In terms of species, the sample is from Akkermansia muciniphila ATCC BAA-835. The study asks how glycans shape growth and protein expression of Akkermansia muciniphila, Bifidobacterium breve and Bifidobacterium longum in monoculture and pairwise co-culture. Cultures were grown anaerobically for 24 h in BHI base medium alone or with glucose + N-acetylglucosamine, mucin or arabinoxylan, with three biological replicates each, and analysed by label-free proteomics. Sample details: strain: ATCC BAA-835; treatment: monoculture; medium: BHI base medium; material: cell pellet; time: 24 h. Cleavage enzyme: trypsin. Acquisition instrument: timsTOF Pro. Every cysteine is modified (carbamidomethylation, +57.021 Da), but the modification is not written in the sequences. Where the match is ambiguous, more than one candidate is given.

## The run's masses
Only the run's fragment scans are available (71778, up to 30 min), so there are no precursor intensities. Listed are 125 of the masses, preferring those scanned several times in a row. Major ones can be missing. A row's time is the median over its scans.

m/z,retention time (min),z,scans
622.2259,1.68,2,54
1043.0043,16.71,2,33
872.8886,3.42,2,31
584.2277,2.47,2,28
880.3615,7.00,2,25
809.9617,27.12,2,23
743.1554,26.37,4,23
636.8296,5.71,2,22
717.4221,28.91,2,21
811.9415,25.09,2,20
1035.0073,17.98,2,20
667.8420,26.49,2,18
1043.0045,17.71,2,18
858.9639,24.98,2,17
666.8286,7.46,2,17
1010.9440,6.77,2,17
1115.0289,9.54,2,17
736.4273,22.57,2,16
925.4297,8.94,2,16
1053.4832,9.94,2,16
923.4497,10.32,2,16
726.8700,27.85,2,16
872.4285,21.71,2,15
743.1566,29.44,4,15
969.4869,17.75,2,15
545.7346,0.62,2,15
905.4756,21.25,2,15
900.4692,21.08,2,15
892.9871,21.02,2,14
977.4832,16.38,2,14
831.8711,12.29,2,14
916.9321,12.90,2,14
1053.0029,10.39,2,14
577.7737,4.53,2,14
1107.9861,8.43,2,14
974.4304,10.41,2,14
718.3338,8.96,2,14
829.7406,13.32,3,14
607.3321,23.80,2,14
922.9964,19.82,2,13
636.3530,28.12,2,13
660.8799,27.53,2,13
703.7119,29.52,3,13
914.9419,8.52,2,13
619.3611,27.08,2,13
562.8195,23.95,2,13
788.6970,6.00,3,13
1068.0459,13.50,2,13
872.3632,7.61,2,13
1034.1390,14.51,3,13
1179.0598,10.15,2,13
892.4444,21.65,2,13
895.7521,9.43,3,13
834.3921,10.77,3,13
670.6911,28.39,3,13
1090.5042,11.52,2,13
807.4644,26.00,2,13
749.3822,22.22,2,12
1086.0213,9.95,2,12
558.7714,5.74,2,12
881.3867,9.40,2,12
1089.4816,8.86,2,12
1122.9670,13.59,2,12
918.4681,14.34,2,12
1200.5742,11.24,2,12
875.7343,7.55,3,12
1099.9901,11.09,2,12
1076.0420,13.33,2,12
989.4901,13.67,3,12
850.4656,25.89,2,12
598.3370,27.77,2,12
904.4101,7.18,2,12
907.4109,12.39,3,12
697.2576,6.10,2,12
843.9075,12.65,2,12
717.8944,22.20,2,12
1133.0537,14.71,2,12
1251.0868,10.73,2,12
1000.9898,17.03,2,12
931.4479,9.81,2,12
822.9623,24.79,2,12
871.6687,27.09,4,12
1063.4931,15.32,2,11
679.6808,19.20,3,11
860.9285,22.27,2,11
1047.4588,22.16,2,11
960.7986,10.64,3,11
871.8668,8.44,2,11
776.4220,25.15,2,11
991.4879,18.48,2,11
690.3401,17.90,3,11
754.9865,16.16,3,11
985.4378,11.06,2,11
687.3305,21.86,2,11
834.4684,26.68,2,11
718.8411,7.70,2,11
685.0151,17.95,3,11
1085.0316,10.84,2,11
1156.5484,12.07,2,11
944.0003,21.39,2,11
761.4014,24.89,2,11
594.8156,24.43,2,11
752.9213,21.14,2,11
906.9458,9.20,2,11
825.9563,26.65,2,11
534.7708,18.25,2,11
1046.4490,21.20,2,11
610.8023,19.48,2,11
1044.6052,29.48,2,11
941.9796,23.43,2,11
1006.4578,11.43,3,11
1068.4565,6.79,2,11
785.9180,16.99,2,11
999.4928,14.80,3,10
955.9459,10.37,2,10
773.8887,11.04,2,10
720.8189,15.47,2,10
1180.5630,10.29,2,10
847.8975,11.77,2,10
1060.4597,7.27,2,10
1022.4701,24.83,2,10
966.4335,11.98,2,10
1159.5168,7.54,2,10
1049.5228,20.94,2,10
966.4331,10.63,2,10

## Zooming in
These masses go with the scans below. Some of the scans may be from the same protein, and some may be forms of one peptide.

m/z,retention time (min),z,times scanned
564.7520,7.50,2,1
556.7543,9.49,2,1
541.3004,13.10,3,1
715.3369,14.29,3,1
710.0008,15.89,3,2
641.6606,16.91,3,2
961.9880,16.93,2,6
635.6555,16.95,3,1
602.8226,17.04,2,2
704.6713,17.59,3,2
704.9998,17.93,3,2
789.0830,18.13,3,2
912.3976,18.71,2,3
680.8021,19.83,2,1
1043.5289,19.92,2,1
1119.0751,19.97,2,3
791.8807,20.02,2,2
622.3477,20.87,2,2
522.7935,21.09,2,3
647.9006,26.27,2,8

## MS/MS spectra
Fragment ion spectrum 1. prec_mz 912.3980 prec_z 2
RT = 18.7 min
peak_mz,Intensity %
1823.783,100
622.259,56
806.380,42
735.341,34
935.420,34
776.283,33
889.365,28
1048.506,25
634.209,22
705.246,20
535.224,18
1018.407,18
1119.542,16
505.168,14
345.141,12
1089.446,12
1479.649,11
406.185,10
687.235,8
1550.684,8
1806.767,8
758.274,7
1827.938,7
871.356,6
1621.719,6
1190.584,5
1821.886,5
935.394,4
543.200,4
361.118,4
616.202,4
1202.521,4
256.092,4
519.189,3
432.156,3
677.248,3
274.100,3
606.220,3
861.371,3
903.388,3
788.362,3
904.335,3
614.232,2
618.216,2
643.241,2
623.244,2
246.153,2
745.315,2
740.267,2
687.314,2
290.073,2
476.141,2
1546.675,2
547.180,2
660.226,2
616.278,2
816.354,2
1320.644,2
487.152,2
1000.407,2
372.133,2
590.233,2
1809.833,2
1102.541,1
Assignment: DSAACEAALEALSECAR, 0.99
Protein: methylmalonyl-CoA mutase (Amuc_1983, B2UNS8)
Peak identities: 246.153 is y2, 256.092 is b3-H2O, 274.100 is b3, 345.141 is b4, 361.118 is int. ACE, 406.185 is y3, 505.168 is b5, 535.224 is y4, 606.220 is a6, 616.202 is b6-H2O, 622.259 is y5, 634.209 is b6, 677.248 is a7, 687.235 is b7-H2O, 705.246 is b7, 735.341 is y6, 758.274 is b8-H2O, 776.283 is b8, 788.362 is y7-H2O, 806.380 is y7, 861.371 is a9, 871.356 is b9-H2O, 889.365 is b9, 903.388 is precursor-H2O^2+, 935.420 is y8, 1000.407 is b10-H2O, 1018.407 is b10, 1048.506 is y9, 1089.446 is b11, 1119.542 is y10, 1190.584 is y11, 1202.521 is b12, 1479.649 is y13, 1550.684 is y14, 1621.719 is y15, 1823.783 is precursor

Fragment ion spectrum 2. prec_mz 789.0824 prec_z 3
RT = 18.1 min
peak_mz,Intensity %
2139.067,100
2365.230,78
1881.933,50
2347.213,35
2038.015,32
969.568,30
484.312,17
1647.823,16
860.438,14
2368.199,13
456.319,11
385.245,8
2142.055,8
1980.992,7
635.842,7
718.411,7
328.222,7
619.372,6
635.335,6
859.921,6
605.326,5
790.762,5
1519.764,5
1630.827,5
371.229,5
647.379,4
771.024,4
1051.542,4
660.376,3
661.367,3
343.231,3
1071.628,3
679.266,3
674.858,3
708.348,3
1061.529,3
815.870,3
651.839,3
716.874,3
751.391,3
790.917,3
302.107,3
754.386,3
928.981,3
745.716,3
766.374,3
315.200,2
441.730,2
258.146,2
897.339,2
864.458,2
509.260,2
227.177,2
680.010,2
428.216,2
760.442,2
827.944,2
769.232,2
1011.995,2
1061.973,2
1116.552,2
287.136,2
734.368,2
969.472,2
Assignment: LITGVYAQSYGQDPLVEEVRK, 0.99
Protein: methylmalonyl-CoA mutase (Amuc_1983, B2UNS8)
Peak identities: 227.177 is b2, 258.146 is int. TGV, 287.136 is int. AQS, 328.222 is b3, 371.229 is int. ITGV, 385.245 is b4, 456.319 is a5, 484.312 is b5, 635.335 is y11^2+, 635.842 is y11^2+ iso1, 647.379 is b6, 660.376 is y5, 680.010 is y18^3+, 708.348 is y12-NH3^2+, 716.874 is y12^2+, 718.411 is b7, 751.391 is y13-H2O^2+, 969.568 is y8, 1061.529 is y19-NH3^2+, 1519.764 is y13, 1630.827 is y14-NH3, 1647.823 is y14, 1881.933 is y16, 1980.992 is y17, 2038.015 is y18, 2139.067 is y19, 2365.230 is precursor

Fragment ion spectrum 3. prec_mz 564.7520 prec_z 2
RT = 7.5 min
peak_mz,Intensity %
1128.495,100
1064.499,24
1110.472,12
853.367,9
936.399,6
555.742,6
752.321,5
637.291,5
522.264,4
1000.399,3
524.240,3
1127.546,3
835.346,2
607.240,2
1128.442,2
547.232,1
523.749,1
Assignment: KM(+15.99)TDDFAER, 0.99
Protein: methylmalonyl-CoA mutase (Amuc_1983, B2UNS8)
Peak identities: 522.264 is y4, 555.742 is precursor-H2O^2+, 607.240 is b5, 637.291 is y5, 752.321 is y6, 835.346 is y7-H2O, 853.367 is y7, 936.399 is y8-CH4SO, 1000.399 is y8, 1128.495 is precursor

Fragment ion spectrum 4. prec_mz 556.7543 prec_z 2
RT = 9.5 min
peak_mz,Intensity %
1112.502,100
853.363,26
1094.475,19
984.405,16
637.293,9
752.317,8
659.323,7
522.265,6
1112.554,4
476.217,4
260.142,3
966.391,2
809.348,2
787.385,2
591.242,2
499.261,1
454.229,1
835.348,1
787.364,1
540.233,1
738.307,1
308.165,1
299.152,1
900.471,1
Against scan 3, the neutral mass is about 16.00 Da lighter. Shared peaks include that scan's y4, y5, y6 and y7. Shifted by that mass: that scan's b5 to 591.242, y8 to 984.405.
Assignment: KMTDDFAER, 0.99
Protein: methylmalonyl-CoA mutase (Amuc_1983, B2UNS8)
Peak identities: 260.142 is b2, 476.217 is b4, 522.265 is y4, 591.242 is b5, 637.293 is y5, 738.307 is b6, 752.317 is y6, 809.348 is b7, 835.348 is y7-H2O, 853.363 is y7, 966.391 is y8-H2O, 984.405 is y8, 1112.502 is precursor

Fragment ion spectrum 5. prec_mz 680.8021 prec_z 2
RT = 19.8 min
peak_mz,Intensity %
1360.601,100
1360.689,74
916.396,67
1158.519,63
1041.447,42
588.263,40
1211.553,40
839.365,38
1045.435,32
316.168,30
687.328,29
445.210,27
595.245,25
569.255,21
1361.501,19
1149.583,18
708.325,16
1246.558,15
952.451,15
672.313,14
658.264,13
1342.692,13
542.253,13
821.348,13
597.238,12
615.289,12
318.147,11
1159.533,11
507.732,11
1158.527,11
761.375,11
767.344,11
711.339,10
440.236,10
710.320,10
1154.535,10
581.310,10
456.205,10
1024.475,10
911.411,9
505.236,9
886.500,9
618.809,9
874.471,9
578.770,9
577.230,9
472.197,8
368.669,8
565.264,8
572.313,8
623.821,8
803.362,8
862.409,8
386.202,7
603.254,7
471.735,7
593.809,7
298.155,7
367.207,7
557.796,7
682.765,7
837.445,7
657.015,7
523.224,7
Assignment: MAIENDVHMIGM, 0.99
Protein: methylmalonyl-CoA mutase (Amuc_1983, B2UNS8)
Peak identities: 298.155 is b3-H2O, 316.168 is b3, 445.210 is b4, 523.224 is y9^2+, 569.255 is b10-NH3^2+, 588.263 is y5, 615.289 is y11^2+, 687.328 is y6, 916.396 is y8, 1041.447 is b9, 1045.435 is y9, 1154.535 is b10, 1158.527 is y10, 1159.533 is y10 iso1, 1211.553 is b11, 1360.601 is precursor

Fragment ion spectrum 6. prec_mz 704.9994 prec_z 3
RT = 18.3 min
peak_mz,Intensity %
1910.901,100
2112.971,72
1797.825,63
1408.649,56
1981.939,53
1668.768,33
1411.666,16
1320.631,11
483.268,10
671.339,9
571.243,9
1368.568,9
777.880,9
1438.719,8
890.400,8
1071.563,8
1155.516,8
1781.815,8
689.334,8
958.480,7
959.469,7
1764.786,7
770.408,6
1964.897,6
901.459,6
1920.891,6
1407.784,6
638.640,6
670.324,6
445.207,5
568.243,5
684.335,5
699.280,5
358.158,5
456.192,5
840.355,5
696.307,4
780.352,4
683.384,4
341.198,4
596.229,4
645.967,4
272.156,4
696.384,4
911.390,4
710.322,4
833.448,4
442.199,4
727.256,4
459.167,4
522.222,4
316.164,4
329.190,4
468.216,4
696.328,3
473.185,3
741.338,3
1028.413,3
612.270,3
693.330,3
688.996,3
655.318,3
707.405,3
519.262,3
Relative to scan 5, this peptide measures about 752.39 Da heavier. The peaks in common include scan 5's b3 and b4. Shifted by that mass: scan 5's y8 to 1668.768 (y16 here), y9 to 1797.825 (y17 here), y10 to 1910.901 (y18 here).
Assignment: MAIEN(+0.98)DVHMIGMSSLAAGHK, 0.90
Protein: methylmalonyl-CoA mutase (Amuc_1983, B2UNS8)
Peak identities: 316.164 is b3, 341.198 is y3, 358.158 is int. IEN(+0.98), 445.207 is b4, 456.192 is b8^2+, 459.167 is int. EN(+0.98)DV, 473.185 is int. IEN(+0.98)D, 483.268 is y5, 670.324 is y13^2+, 683.384 is y7, 770.408 is y8, 890.400 is y17-H2O^2+, 901.459 is y9, 911.390 is b8, 958.480 is y10, 1071.563 is y11, 1155.516 is b10, 1438.719 is y14, 1668.768 is y16, 1797.825 is y17, 1910.901 is y18, 1964.897 is y19-NH3, 1981.939 is y19, 2112.971 is precursor

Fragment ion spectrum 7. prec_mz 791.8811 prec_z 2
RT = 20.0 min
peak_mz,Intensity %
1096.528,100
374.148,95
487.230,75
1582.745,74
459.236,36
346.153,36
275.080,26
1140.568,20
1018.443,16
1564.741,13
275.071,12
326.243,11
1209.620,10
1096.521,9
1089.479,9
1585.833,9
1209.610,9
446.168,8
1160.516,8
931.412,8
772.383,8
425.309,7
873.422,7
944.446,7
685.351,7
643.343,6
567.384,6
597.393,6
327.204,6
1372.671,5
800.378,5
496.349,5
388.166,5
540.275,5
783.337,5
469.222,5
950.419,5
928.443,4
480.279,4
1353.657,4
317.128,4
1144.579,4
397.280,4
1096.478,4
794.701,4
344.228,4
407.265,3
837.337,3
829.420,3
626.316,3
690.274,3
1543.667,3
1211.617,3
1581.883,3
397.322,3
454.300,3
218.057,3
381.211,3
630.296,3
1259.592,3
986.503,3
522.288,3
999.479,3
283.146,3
Assignment: CGGVIPAQDYDFLK, 0.99
Protein: methylmalonyl-CoA mutase (Amuc_1983, B2UNS8)
Peak identities: 218.057 is b2, 275.080 is b3, 327.204 is int. GGVI, 346.153 is a4, 374.148 is b4, 407.265 is y3, 459.236 is a5, 469.222 is b5-H2O, 487.230 is b5, 522.288 is y4, 685.351 is y5, 690.274 is int. PAQDYD, 800.378 is y6, 928.443 is y7, 999.479 is y8, 1096.528 is y9, 1209.620 is y10, 1582.745 is precursor

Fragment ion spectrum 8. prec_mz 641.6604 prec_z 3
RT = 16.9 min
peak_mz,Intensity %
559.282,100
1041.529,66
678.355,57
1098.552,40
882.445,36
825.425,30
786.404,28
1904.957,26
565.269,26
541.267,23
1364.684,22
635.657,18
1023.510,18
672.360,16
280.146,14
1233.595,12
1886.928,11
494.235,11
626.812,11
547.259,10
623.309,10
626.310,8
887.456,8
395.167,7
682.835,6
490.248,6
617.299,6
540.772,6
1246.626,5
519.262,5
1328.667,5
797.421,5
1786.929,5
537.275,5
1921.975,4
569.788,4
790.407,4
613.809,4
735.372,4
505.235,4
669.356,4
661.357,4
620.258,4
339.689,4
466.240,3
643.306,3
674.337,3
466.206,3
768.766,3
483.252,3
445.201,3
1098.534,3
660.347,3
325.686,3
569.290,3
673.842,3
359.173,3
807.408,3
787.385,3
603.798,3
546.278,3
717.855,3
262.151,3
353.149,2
Assignment: EHGAVAIFGPGTNIPEASR, 0.99
Protein: methylmalonyl-CoA mutase (Amuc_1983, B2UNS8)
Peak identities: 262.151 is y2, 280.146 is y5^2+, 339.689 is b7^2+, 359.173 is int. FGPG, 395.167 is b4, 445.201 is y4-NH3, 466.240 is a5, 483.252 is int. PGTNI, 490.248 is b10^2+, 494.235 is b5, 537.275 is a6, 540.772 is y11-H2O^2+, 541.267 is y5-H2O, 547.259 is b6-H2O, 559.282 is y5, 565.269 is b6, 569.290 is b12^2+, 617.299 is b13-H2O^2+, 623.309 is y12^2+, 626.310 is b13^2+, 626.812 is b13^2+ iso1, 635.657 is precursor-H2O^3+, 660.347 is b7-H2O, 672.360 is y6, 673.842 is b14-H2O^2+, 674.337 is b14-NH3^2+, 678.355 is b7, 786.404 is y7, 787.385 is b16-NH3^2+, 807.408 is b8-H2O, 825.425 is b8, 882.445 is b9, 887.456 is y8, 1023.510 is y10-H2O, 1041.529 is y10, 1098.552 is y11, 1233.595 is b13-H2O, 1364.684 is b14

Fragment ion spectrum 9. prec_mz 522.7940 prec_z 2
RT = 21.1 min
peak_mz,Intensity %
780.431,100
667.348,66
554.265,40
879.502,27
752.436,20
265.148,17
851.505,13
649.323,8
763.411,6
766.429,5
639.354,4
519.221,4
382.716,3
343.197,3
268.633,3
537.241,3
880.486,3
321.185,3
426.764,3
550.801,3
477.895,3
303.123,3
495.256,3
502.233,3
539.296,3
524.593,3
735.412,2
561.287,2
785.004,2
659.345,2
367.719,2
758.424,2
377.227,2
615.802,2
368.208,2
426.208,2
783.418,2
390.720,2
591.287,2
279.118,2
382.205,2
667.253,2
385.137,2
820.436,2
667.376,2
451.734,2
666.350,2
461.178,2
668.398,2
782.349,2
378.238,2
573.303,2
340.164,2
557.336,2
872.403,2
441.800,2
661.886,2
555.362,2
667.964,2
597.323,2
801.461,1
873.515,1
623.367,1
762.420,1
Assignment: QGRPDILVF, 0.95
Protein: methylmalonyl-CoA mutase (Amuc_1983, B2UNS8)
Peak identities: 268.633 is b5-H2O^2+, 378.238 is y3, 382.205 is b7-NH3^2+, 390.720 is b7^2+, 426.208 is int. GRPD, 537.241 is b5-NH3, 554.265 is b5, 639.354 is a6, 667.348 is b6, 752.436 is a7, 762.420 is b7-H2O, 763.411 is b7-NH3, 780.431 is b7, 851.505 is a8, 879.502 is b8

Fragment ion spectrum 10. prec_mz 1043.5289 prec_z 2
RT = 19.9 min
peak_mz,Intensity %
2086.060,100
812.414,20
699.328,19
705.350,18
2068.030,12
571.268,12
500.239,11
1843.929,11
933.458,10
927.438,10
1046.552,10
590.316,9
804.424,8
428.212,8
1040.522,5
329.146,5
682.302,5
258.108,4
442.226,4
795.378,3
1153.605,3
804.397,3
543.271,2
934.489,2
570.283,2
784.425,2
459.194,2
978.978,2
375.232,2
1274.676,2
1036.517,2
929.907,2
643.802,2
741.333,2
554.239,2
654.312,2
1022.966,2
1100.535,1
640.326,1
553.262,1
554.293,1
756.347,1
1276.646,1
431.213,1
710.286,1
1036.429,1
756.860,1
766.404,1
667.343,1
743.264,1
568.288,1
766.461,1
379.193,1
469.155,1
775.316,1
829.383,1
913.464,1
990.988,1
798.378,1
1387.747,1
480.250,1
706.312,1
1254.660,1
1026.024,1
Assignment: LEQEAQIDILEVDNTTVR, 0.99
Protein: methylmalonyl-CoA mutase (Amuc_1983, B2UNS8)
Peak identities: 258.108 is int. EQ, 329.146 is int. QEA, 375.232 is y3, 428.212 is int. AQID, 442.226 is int. EAQI, 500.239 is b4, 543.271 is a5, 553.262 is b5-H2O, 554.239 is b5-NH3, 571.268 is b5, 590.316 is y5, 682.302 is b6-NH3, 699.328 is b6, 705.350 is y6, 795.378 is b7-NH3, 804.424 is y7, 812.414 is b7, 913.464 is y16-H2O^2+, 927.438 is b8, 933.458 is y8, 1040.522 is b9, 1046.552 is y9, 1153.605 is b10, 1274.676 is y11, 1387.747 is y12, 1843.929 is y16, 2086.060 is precursor

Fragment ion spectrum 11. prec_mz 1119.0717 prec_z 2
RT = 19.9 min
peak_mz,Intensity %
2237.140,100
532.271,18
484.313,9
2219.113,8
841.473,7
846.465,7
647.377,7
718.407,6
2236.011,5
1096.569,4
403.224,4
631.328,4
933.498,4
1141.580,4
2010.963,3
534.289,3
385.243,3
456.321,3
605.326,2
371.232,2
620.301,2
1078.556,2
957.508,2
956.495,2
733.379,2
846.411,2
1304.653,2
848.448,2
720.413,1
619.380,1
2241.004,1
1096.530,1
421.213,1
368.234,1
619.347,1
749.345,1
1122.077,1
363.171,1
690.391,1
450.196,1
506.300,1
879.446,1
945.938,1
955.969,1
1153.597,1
Compared with scan 2, this peptide measures about 128.10 Da lighter. The peaks in common include scan 2's b4, b5, b6 and b7. Shifted by that mass: scan 2's y5 to 532.271 (y4 here), y8 to 841.473 (y7 here), y19 to 2010.963 (y18 here).
Assignment: LITGVYAQSYGQDPLVEEVR, 0.99
Protein: methylmalonyl-CoA mutase (Amuc_1983, B2UNS8)
Peak identities: 385.243 is b4, 403.224 is y3, 450.196 is int. YAQS, 484.313 is b5, 532.271 is y4, 619.380 is a6, 647.377 is b6, 718.407 is b7, 841.473 is y7, 846.465 is b8, 933.498 is b9, 956.495 is y8, 1078.556 is b10-H2O, 1096.569 is b10, 1141.580 is y10, 1153.597 is b11, 1304.653 is y11, 2010.963 is y18, 2237.140 is precursor

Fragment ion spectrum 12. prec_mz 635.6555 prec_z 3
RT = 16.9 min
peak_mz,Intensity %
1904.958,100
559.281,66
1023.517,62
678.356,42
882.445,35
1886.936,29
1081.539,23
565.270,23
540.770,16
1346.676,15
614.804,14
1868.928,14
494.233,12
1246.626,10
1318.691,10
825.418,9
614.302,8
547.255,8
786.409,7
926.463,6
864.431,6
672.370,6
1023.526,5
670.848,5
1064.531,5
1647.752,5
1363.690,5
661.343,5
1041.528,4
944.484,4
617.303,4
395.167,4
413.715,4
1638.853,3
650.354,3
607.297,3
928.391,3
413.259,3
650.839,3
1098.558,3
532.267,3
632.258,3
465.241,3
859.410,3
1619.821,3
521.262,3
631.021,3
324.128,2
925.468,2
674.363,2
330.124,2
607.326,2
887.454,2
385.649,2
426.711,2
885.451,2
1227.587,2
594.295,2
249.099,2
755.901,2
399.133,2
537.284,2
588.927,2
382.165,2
Assignment: none found

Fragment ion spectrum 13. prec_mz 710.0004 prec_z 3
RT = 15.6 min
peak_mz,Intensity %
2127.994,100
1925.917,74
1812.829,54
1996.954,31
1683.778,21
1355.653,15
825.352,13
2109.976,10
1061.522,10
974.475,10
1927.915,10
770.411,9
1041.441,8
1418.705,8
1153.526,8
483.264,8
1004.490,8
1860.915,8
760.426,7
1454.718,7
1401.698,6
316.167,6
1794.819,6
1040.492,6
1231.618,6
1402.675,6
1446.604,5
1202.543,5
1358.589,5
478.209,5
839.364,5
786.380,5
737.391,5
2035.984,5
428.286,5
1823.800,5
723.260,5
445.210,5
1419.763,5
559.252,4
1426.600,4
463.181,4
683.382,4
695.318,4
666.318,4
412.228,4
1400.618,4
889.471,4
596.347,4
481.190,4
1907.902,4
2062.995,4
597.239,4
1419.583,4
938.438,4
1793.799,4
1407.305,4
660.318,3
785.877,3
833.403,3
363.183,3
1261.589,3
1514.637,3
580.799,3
Relative to scan 6, this peptide measures about 15.00 Da heavier. The peaks in common include that scan's b3, b4, y5, y7 and y8. Shifted by that mass: scan 6's y16 to 1683.778, y17 to 1812.829, y18 to 1925.917, y19 to 1996.954.
Assignment: MAIENDVHMIGM(+15.99)SSLAAGHK, 0.98
Protein: methylmalonyl-CoA mutase (Amuc_1983, B2UNS8)
Peak identities: 316.167 is b3, 412.228 is y4, 445.210 is b4, 483.264 is y5, 559.252 is b5, 596.347 is y6, 666.318 is y19^3+, 683.382 is y7, 770.411 is y8, 833.403 is y16-H2O^2+, 974.475 is y10, 1041.441 is b9, 1355.653 is y13, 1358.589 is b12, 1454.718 is y14, 1514.637 is b14-H2O, 1683.778 is y16, 1794.819 is y17-H2O, 1812.829 is y17, 1907.902 is y18-H2O, 1925.917 is y18, 1996.954 is y19, 2127.994 is precursor
Likely interfering peptide: DTYTLTM(+15.99)VDGMR [z=2] - 478.209 is y4, 481.190 is b4, 695.318 is b6, 825.352 is y7, 938.438 is y8, 1202.543 is y10

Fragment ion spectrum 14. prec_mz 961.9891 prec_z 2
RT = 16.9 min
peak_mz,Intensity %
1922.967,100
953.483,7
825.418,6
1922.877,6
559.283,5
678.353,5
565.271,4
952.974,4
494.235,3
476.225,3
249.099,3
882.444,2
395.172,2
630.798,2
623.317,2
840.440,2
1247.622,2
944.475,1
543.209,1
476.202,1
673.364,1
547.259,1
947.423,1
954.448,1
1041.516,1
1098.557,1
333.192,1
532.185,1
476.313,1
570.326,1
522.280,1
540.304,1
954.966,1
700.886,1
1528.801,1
Same neutral mass as scan 8, at another charge and at about the same time. Shared peaks include scan 8's b6, b7, b8, b9, y5, y10, y11 and y12^2+.
Assignment: EHGAVAIFGPGTNIPEASR, 0.99
Protein: methylmalonyl-CoA mutase (Amuc_1983, B2UNS8)
Peak identities: 249.099 is b2-H2O, 333.192 is y3, 395.172 is b4, 476.225 is b5-H2O, 494.235 is b5, 547.259 is b6-H2O, 559.283 is y5, 565.271 is b6, 623.317 is y12^2+, 678.353 is b7, 825.418 is b8, 882.444 is b9, 944.475 is y9, 952.974 is precursor-H2O^2+, 953.483 is precursor-NH3^2+, 1041.516 is y10, 1098.557 is y11, 1528.801 is y15, 1922.967 is precursor

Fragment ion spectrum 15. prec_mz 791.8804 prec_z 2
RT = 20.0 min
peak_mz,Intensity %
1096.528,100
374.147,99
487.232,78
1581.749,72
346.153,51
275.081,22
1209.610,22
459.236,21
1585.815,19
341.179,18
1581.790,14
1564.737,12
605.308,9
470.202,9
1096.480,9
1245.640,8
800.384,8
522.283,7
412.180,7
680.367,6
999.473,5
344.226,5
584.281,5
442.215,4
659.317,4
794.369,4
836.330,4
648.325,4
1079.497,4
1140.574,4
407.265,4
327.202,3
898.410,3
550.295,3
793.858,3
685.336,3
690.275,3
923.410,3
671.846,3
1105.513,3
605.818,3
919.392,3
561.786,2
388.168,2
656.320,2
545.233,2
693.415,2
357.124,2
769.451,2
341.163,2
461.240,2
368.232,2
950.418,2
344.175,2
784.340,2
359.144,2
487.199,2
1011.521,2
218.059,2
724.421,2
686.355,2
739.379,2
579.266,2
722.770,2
The same precursor as scan 7 and at about the same time. The peaks in common include that scan's b4, b5, y3, y4, y6, y8, y9 and y10.
Assignment: CGGVIPAQDYDFLK, 0.99
Protein: methylmalonyl-CoA mutase (Amuc_1983, B2UNS8)
Peak identities: 218.059 is b2, 275.081 is b3, 327.202 is int. GGVI, 346.153 is a4, 374.147 is b4, 407.265 is y3, 412.180 is int. PAQD, 459.236 is a5, 487.232 is b5, 522.283 is y4, 584.281 is b6, 605.308 is y10^2+, 690.275 is int. PAQDYD, 800.384 is y6, 898.410 is b9, 999.473 is y8, 1079.497 is y9-NH3, 1096.528 is y9, 1209.610 is y10

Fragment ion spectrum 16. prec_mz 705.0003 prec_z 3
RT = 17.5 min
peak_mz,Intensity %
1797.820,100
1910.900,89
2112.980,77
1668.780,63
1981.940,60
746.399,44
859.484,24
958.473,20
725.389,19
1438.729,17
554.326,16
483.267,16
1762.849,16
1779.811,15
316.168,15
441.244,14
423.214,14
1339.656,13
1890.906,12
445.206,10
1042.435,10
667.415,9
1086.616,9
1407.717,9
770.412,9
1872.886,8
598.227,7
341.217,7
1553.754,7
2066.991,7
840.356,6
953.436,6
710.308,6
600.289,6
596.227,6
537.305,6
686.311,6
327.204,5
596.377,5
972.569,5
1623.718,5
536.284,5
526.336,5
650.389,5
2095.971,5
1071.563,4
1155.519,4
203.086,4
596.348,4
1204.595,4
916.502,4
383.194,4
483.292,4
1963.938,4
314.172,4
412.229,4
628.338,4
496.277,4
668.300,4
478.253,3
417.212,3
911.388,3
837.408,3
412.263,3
The same precursor as scan 6. Shared peaks include that scan's y8, y10, y11, y14, y16, y17, y18 and y19.
Assignment: MAIEN(+0.98)DVHMIGMSSLAAGHK, 0.98
Protein: methylmalonyl-CoA mutase (Amuc_1983, B2UNS8)
Peak identities: 203.086 is b2, 314.172 is int. AIE, 316.168 is b3, 412.229 is y4, 417.212 is a4, 445.206 is b4, 483.267 is y5, 536.284 is y11^2+, 596.348 is y6, 770.412 is y8, 911.388 is b8, 958.473 is y10, 1042.435 is b9, 1071.563 is y11, 1155.519 is b10, 1339.656 is y13, 1438.729 is y14, 1553.754 is y15, 1668.780 is y16, 1779.811 is y17-H2O, 1797.820 is y17, 1910.900 is y18, 1963.938 is y19-H2O, 1981.940 is y19, 2112.980 is precursor

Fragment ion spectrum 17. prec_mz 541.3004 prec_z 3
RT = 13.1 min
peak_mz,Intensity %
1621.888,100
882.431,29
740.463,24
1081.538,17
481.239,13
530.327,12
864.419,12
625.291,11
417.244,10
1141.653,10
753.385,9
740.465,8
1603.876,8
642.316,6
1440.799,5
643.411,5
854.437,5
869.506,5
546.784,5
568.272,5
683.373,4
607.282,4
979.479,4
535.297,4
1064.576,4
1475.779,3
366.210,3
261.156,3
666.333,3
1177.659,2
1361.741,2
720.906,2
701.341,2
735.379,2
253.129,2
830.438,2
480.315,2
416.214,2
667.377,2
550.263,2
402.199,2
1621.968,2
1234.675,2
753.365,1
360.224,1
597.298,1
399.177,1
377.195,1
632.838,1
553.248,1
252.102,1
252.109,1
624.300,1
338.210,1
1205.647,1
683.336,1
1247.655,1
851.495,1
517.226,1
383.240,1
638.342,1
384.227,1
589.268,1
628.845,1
Assignment: not identified

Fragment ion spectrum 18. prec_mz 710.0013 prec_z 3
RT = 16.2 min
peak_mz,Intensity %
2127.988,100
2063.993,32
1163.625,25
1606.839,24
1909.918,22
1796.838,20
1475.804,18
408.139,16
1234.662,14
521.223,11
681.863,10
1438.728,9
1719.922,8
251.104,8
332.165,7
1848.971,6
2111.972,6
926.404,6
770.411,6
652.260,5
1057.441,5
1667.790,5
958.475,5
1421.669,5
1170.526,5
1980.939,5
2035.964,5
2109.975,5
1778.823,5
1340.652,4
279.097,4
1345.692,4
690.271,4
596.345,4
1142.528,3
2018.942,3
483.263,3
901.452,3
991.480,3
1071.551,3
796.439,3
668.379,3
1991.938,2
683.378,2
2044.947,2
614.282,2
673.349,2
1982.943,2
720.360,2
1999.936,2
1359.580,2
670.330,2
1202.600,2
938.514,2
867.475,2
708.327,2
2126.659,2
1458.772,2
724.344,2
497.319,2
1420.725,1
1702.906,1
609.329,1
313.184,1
The same precursor as scan 13. A modification may sit on another residue here, which would move the fragments between the two sites. Recurring here: scan 13's y5, y6, y7 and y8.
Assignment: M(+15.99)AIENDVHMIGMSSLAAGHK, 0.99
Protein: methylmalonyl-CoA mutase (Amuc_1983, B2UNS8)
Peak identities: 313.184 is int. LAAG, 332.165 is b3, 483.263 is y5, 596.345 is y6, 614.282 is b11^2+, 670.330 is y13^2+, 683.378 is y7, 690.271 is b6, 770.411 is y8, 901.452 is y9, 926.404 is b8, 958.475 is y10, 1057.441 is b9, 1071.551 is y11, 1142.528 is a10, 1170.526 is b10, 1202.600 is y12, 1420.725 is y14-H2O, 1438.728 is y14, 1667.790 is y16, 1778.823 is y17-H2O, 1796.838 is y17, 1909.918 is y18, 1980.939 is y19, 2127.988 is precursor

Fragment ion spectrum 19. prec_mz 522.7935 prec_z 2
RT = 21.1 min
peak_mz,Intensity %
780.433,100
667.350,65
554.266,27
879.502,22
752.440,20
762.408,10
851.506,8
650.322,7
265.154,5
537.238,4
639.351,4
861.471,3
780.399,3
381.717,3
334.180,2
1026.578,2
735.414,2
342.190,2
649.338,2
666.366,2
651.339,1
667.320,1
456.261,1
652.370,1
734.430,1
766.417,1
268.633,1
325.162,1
The same precursor as scan 9 and at about the same time. Recurring here: scan 9's b5, b6, b7 and b8.
Assignment: QGRPDILVF, 0.99
Protein: methylmalonyl-CoA mutase (Amuc_1983, B2UNS8)
Peak identities: 265.154 is y2, 268.633 is b5-H2O^2+, 325.162 is b3-NH3, 334.180 is b6^2+, 342.190 is b3, 381.717 is b7-H2O^2+, 537.238 is b5-NH3, 554.266 is b5, 639.351 is a6, 649.338 is b6-H2O, 650.322 is b6-NH3, 667.350 is b6, 752.440 is a7, 780.433 is b7, 851.506 is a8, 879.502 is b8

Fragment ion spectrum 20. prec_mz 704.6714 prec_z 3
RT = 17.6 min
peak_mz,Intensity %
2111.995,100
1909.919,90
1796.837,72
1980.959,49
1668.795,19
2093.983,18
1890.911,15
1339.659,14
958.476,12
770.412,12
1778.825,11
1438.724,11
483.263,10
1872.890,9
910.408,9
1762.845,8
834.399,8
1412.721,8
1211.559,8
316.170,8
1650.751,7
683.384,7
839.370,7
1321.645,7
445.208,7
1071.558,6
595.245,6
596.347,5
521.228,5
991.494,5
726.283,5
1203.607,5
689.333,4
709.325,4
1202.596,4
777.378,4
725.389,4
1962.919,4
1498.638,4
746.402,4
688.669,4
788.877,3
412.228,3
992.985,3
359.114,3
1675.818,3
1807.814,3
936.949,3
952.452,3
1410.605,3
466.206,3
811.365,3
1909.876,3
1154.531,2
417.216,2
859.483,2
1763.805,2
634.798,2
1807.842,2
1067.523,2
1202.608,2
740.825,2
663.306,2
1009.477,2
Against scan 6, this peptide measures about 0.98 Da lighter. The peaks in common include scan 6's b3, b4, y5, y7, y8, y10, y11 and y14. Moved by the same mass: scan 6's b8 to 910.408, b10 to 1154.531, y17 to 1796.837, y18 to 1909.919, y19 to 1980.959.
Assignment: MAIENDVHMIGMSSLAAGHK, 0.99
Protein: methylmalonyl-CoA mutase (Amuc_1983, B2UNS8)
Peak identities: 316.170 is b3, 412.228 is y4, 417.216 is a4, 445.208 is b4, 466.206 is int. NDVH, 483.263 is y5, 521.228 is b9^2+, 596.347 is y6, 683.384 is y7, 770.412 is y8, 777.378 is y15^2+, 834.399 is y16^2+, 910.408 is b8, 958.476 is y10, 1071.558 is y11, 1154.531 is b10, 1202.596 is y12, 1203.607 is y12 iso1, 1211.559 is b11, 1321.645 is y13-H2O, 1339.659 is y13, 1438.724 is y14, 1498.638 is b14-H2O, 1650.751 is y16-NH3, 1778.825 is y17-H2O, 1796.837 is y17, 1909.919 is y18, 1980.959 is y19, 2111.995 is precursor

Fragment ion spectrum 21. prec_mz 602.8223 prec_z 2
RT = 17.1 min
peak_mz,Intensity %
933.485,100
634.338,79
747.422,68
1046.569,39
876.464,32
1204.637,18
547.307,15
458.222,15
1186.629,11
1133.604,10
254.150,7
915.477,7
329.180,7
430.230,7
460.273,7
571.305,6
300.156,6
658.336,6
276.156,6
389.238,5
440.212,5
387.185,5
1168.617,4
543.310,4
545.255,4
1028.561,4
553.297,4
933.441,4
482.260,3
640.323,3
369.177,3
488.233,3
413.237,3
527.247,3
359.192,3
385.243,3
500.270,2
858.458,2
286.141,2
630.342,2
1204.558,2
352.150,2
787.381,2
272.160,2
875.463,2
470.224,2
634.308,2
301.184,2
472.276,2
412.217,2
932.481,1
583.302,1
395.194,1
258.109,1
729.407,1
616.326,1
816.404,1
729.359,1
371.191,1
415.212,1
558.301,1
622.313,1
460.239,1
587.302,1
Assignment: ASLGEISSALEK, 0.99
Protein: methylmalonyl-CoA mutase (Amuc_1983, B2UNS8)
Peak identities: 254.150 is b3-H2O, 272.160 is b3, 276.156 is y2, 300.156 is int. LGE, 301.184 is a4, 329.180 is b4, 359.192 is int. ISSA, 387.185 is int. SLGE, 389.238 is y3, 413.237 is int. LGEI, 430.230 is a5, 440.212 is b5-H2O, 458.222 is b5, 460.273 is y4, 543.310 is a6, 547.307 is y5, 553.297 is b6-H2O, 558.301 is y11-H2O^2+, 571.305 is b6, 616.326 is y6-H2O, 630.342 is a7, 634.338 is y6, 640.323 is b7-H2O, 658.336 is b7, 729.407 is y7-H2O, 747.422 is y7, 816.404 is b9, 858.458 is y8-H2O, 876.464 is y8, 915.477 is y9-H2O, 933.485 is y9, 1028.561 is y10-H2O, 1046.569 is y10, 1133.604 is y11, 1204.637 is precursor

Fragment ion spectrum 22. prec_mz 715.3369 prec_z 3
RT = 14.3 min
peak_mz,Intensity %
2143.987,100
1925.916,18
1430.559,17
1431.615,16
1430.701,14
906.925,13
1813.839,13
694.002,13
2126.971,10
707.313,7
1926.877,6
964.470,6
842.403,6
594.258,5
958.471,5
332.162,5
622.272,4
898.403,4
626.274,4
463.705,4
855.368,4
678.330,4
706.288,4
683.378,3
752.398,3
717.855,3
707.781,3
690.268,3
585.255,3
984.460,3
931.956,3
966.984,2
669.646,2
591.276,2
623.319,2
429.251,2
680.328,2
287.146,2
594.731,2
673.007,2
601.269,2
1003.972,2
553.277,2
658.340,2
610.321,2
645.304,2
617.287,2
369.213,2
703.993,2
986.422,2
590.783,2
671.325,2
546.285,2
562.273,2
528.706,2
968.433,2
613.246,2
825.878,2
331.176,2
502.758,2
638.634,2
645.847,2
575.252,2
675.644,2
Compared with scan 18, the neutral mass is about 16.01 Da heavier. The peaks in common include that scan's b3, b6, y7 and y10. Moved by the same mass, divided by the ion's charge: scan 18's b11^2+ to 622.272, y13^2+ to 678.330, y18 to 1925.916.
Assignment: M(+15.99)AIENDVHM(+15.99)IGMSSLAAGHK, 0.99
Protein: methylmalonyl-CoA mutase (Amuc_1983, B2UNS8)
Peak identities: 332.162 is b3, 463.705 is b8^2+, 528.706 is b9-NH3^2+, 575.252 is b5, 585.255 is b10-NH3^2+, 622.272 is b11^2+, 626.274 is b6-CH4SO, 678.330 is y13^2+, 683.378 is y7, 690.268 is b6, 694.002 is precursor-CH4SO^3+, 752.398 is y8-H2O, 842.403 is y16^2+, 898.403 is y17-NH3^2+, 906.925 is y17^2+, 958.471 is y10, 1925.916 is y18, 2143.987 is precursor

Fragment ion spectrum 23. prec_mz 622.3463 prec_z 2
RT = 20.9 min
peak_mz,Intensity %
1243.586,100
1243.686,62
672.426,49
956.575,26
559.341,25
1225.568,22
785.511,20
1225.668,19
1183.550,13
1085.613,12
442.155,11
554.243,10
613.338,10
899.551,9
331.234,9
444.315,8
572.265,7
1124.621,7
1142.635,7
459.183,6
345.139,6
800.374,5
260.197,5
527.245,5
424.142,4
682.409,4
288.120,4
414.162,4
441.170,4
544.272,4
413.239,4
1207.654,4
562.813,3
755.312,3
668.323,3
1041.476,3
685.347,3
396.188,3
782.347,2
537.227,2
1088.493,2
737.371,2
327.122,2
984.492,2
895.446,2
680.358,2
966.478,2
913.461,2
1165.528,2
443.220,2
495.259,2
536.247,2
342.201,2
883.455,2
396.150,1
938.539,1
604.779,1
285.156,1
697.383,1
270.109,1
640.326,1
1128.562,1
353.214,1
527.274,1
Assignment: TGEGNLLDLAIK, 0.99
Protein: methylmalonyl-CoA mutase (Amuc_1983, B2UNS8)
Peak identities: 260.197 is y2, 270.109 is b3-H2O, 285.156 is int. GNL, 288.120 is b3, 331.234 is y3, 342.201 is int. LLD, 345.139 is b4, 413.239 is int. LDLA, 441.170 is b5-H2O, 442.155 is b5-NH3, 444.315 is y4, 459.183 is b5, 544.272 is a6, 559.341 is y5, 562.813 is y11-H2O^2+, 572.265 is b6, 613.338 is precursor-H2O^2+, 668.323 is b7-NH3, 672.426 is y6, 685.347 is b7, 785.511 is y7, 800.374 is b8, 895.446 is b9-H2O, 899.551 is y8, 913.461 is b9, 956.575 is y9, 966.478 is b10-H2O, 984.492 is b10, 1085.613 is y10, 1124.621 is y11-H2O, 1142.635 is y11, 1243.686 is precursor

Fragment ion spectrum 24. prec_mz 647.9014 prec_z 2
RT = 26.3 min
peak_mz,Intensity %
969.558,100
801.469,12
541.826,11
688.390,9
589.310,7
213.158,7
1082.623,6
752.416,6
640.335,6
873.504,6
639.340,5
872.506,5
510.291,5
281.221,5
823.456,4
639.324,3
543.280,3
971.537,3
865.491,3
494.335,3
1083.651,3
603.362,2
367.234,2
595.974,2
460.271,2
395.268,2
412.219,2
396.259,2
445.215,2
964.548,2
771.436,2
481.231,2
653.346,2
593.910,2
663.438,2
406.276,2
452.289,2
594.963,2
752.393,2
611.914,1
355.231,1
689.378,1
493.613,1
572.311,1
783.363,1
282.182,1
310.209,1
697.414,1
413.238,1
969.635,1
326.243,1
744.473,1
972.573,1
Assignment: VLLPALVEELAK, 0.99
Protein: methylmalonyl-CoA mutase (Amuc_1983, B2UNS8)
Peak identities: 213.158 is b2, 282.182 is int. LPA, 326.243 is b3, 413.238 is int. ALVE, 460.271 is y4, 494.335 is b5, 510.291 is int. PALVE, 541.826 is y10^2+, 589.310 is y5, 688.390 is y6, 801.469 is y7, 872.506 is y8, 969.558 is y9

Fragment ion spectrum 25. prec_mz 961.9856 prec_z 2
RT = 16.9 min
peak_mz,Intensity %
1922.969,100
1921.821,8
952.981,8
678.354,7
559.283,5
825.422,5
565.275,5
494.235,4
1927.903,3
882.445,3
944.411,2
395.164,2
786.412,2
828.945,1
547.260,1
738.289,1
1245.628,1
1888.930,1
Same neutral mass as scan 8, in a different charge state and at about the same time. Shared peaks include that scan's b4, b5, b6, b7, b8, b9, y5 and y7.
Assignment: EHGAVAIFGPGTNIPEASR, 0.99
Protein: methylmalonyl-CoA mutase (Amuc_1983, B2UNS8)
Peak identities: 395.164 is b4, 494.235 is b5, 547.260 is b6-H2O, 559.283 is y5, 565.275 is b6, 678.354 is b7, 786.412 is y7, 825.422 is b8, 828.945 is y17^2+, 882.445 is b9, 952.981 is precursor-H2O^2+, 1245.628 is y12, 1922.969 is precursor

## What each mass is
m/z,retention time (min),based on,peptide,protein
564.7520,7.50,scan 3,KM(+15.99)TDDFAER,methylmalonyl-CoA mutase (B2UNS8)
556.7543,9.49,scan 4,KMTDDFAER,methylmalonyl-CoA mutase (B2UNS8)
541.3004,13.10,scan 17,unknown,-
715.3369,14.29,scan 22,M(+15.99)AIENDVHM(+15.99)IGMSSLAAGHK,methylmalonyl-CoA mutase (B2UNS8)
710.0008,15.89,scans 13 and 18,M(+15.99)AIENDVHMIGMSSLAAGHK,methylmalonyl-CoA mutase (B2UNS8)
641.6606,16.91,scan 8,EHGAVAIFGPGTNIPEASR,methylmalonyl-CoA mutase (B2UNS8)
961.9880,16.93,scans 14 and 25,EHGAVAIFGPGTNIPEASR,methylmalonyl-CoA mutase (B2UNS8)
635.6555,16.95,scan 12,unknown,-
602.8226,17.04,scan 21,ASLGEISSALEK,methylmalonyl-CoA mutase (B2UNS8)
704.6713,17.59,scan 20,MAIENDVHMIGMSSLAAGHK,methylmalonyl-CoA mutase (B2UNS8)
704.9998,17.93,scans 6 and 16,MAIEN(+0.98)DVHMIGMSSLAAGHK,methylmalonyl-CoA mutase (B2UNS8)
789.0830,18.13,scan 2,LITGVYAQSYGQDPLVEEVRK,methylmalonyl-CoA mutase (B2UNS8)
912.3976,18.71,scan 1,DSAACEAALEALSECAR,methylmalonyl-CoA mutase (B2UNS8)
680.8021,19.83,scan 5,MAIENDVHMIGM,methylmalonyl-CoA mutase (B2UNS8)
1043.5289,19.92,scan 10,LEQEAQIDILEVDNTTVR,methylmalonyl-CoA mutase (B2UNS8)
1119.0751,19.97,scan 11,LITGVYAQSYGQDPLVEEVR,methylmalonyl-CoA mutase (B2UNS8)
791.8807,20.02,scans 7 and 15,CGGVIPAQDYDFLK,methylmalonyl-CoA mutase (B2UNS8)
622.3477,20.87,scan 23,TGEGNLLDLAIK,methylmalonyl-CoA mutase (B2UNS8)
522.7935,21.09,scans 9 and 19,QGRPDILVF,methylmalonyl-CoA mutase (B2UNS8)
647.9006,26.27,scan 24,VLLPALVEELAK,methylmalonyl-CoA mutase (B2UNS8)

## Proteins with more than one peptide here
- Scans 1, 2, 3, 4, 5, 6, 7, 8, 9, 10, 11, 13, 14, 15, 16, 18, 19, 20, 21, 22, 23, 24 and 25: 13 peptides of methylmalonyl-CoA mutase (Amuc_1983, B2UNS8). These scans cover residues 463-480, 495-523, 529-540, 551-579 and 629-702 of its 714 residues.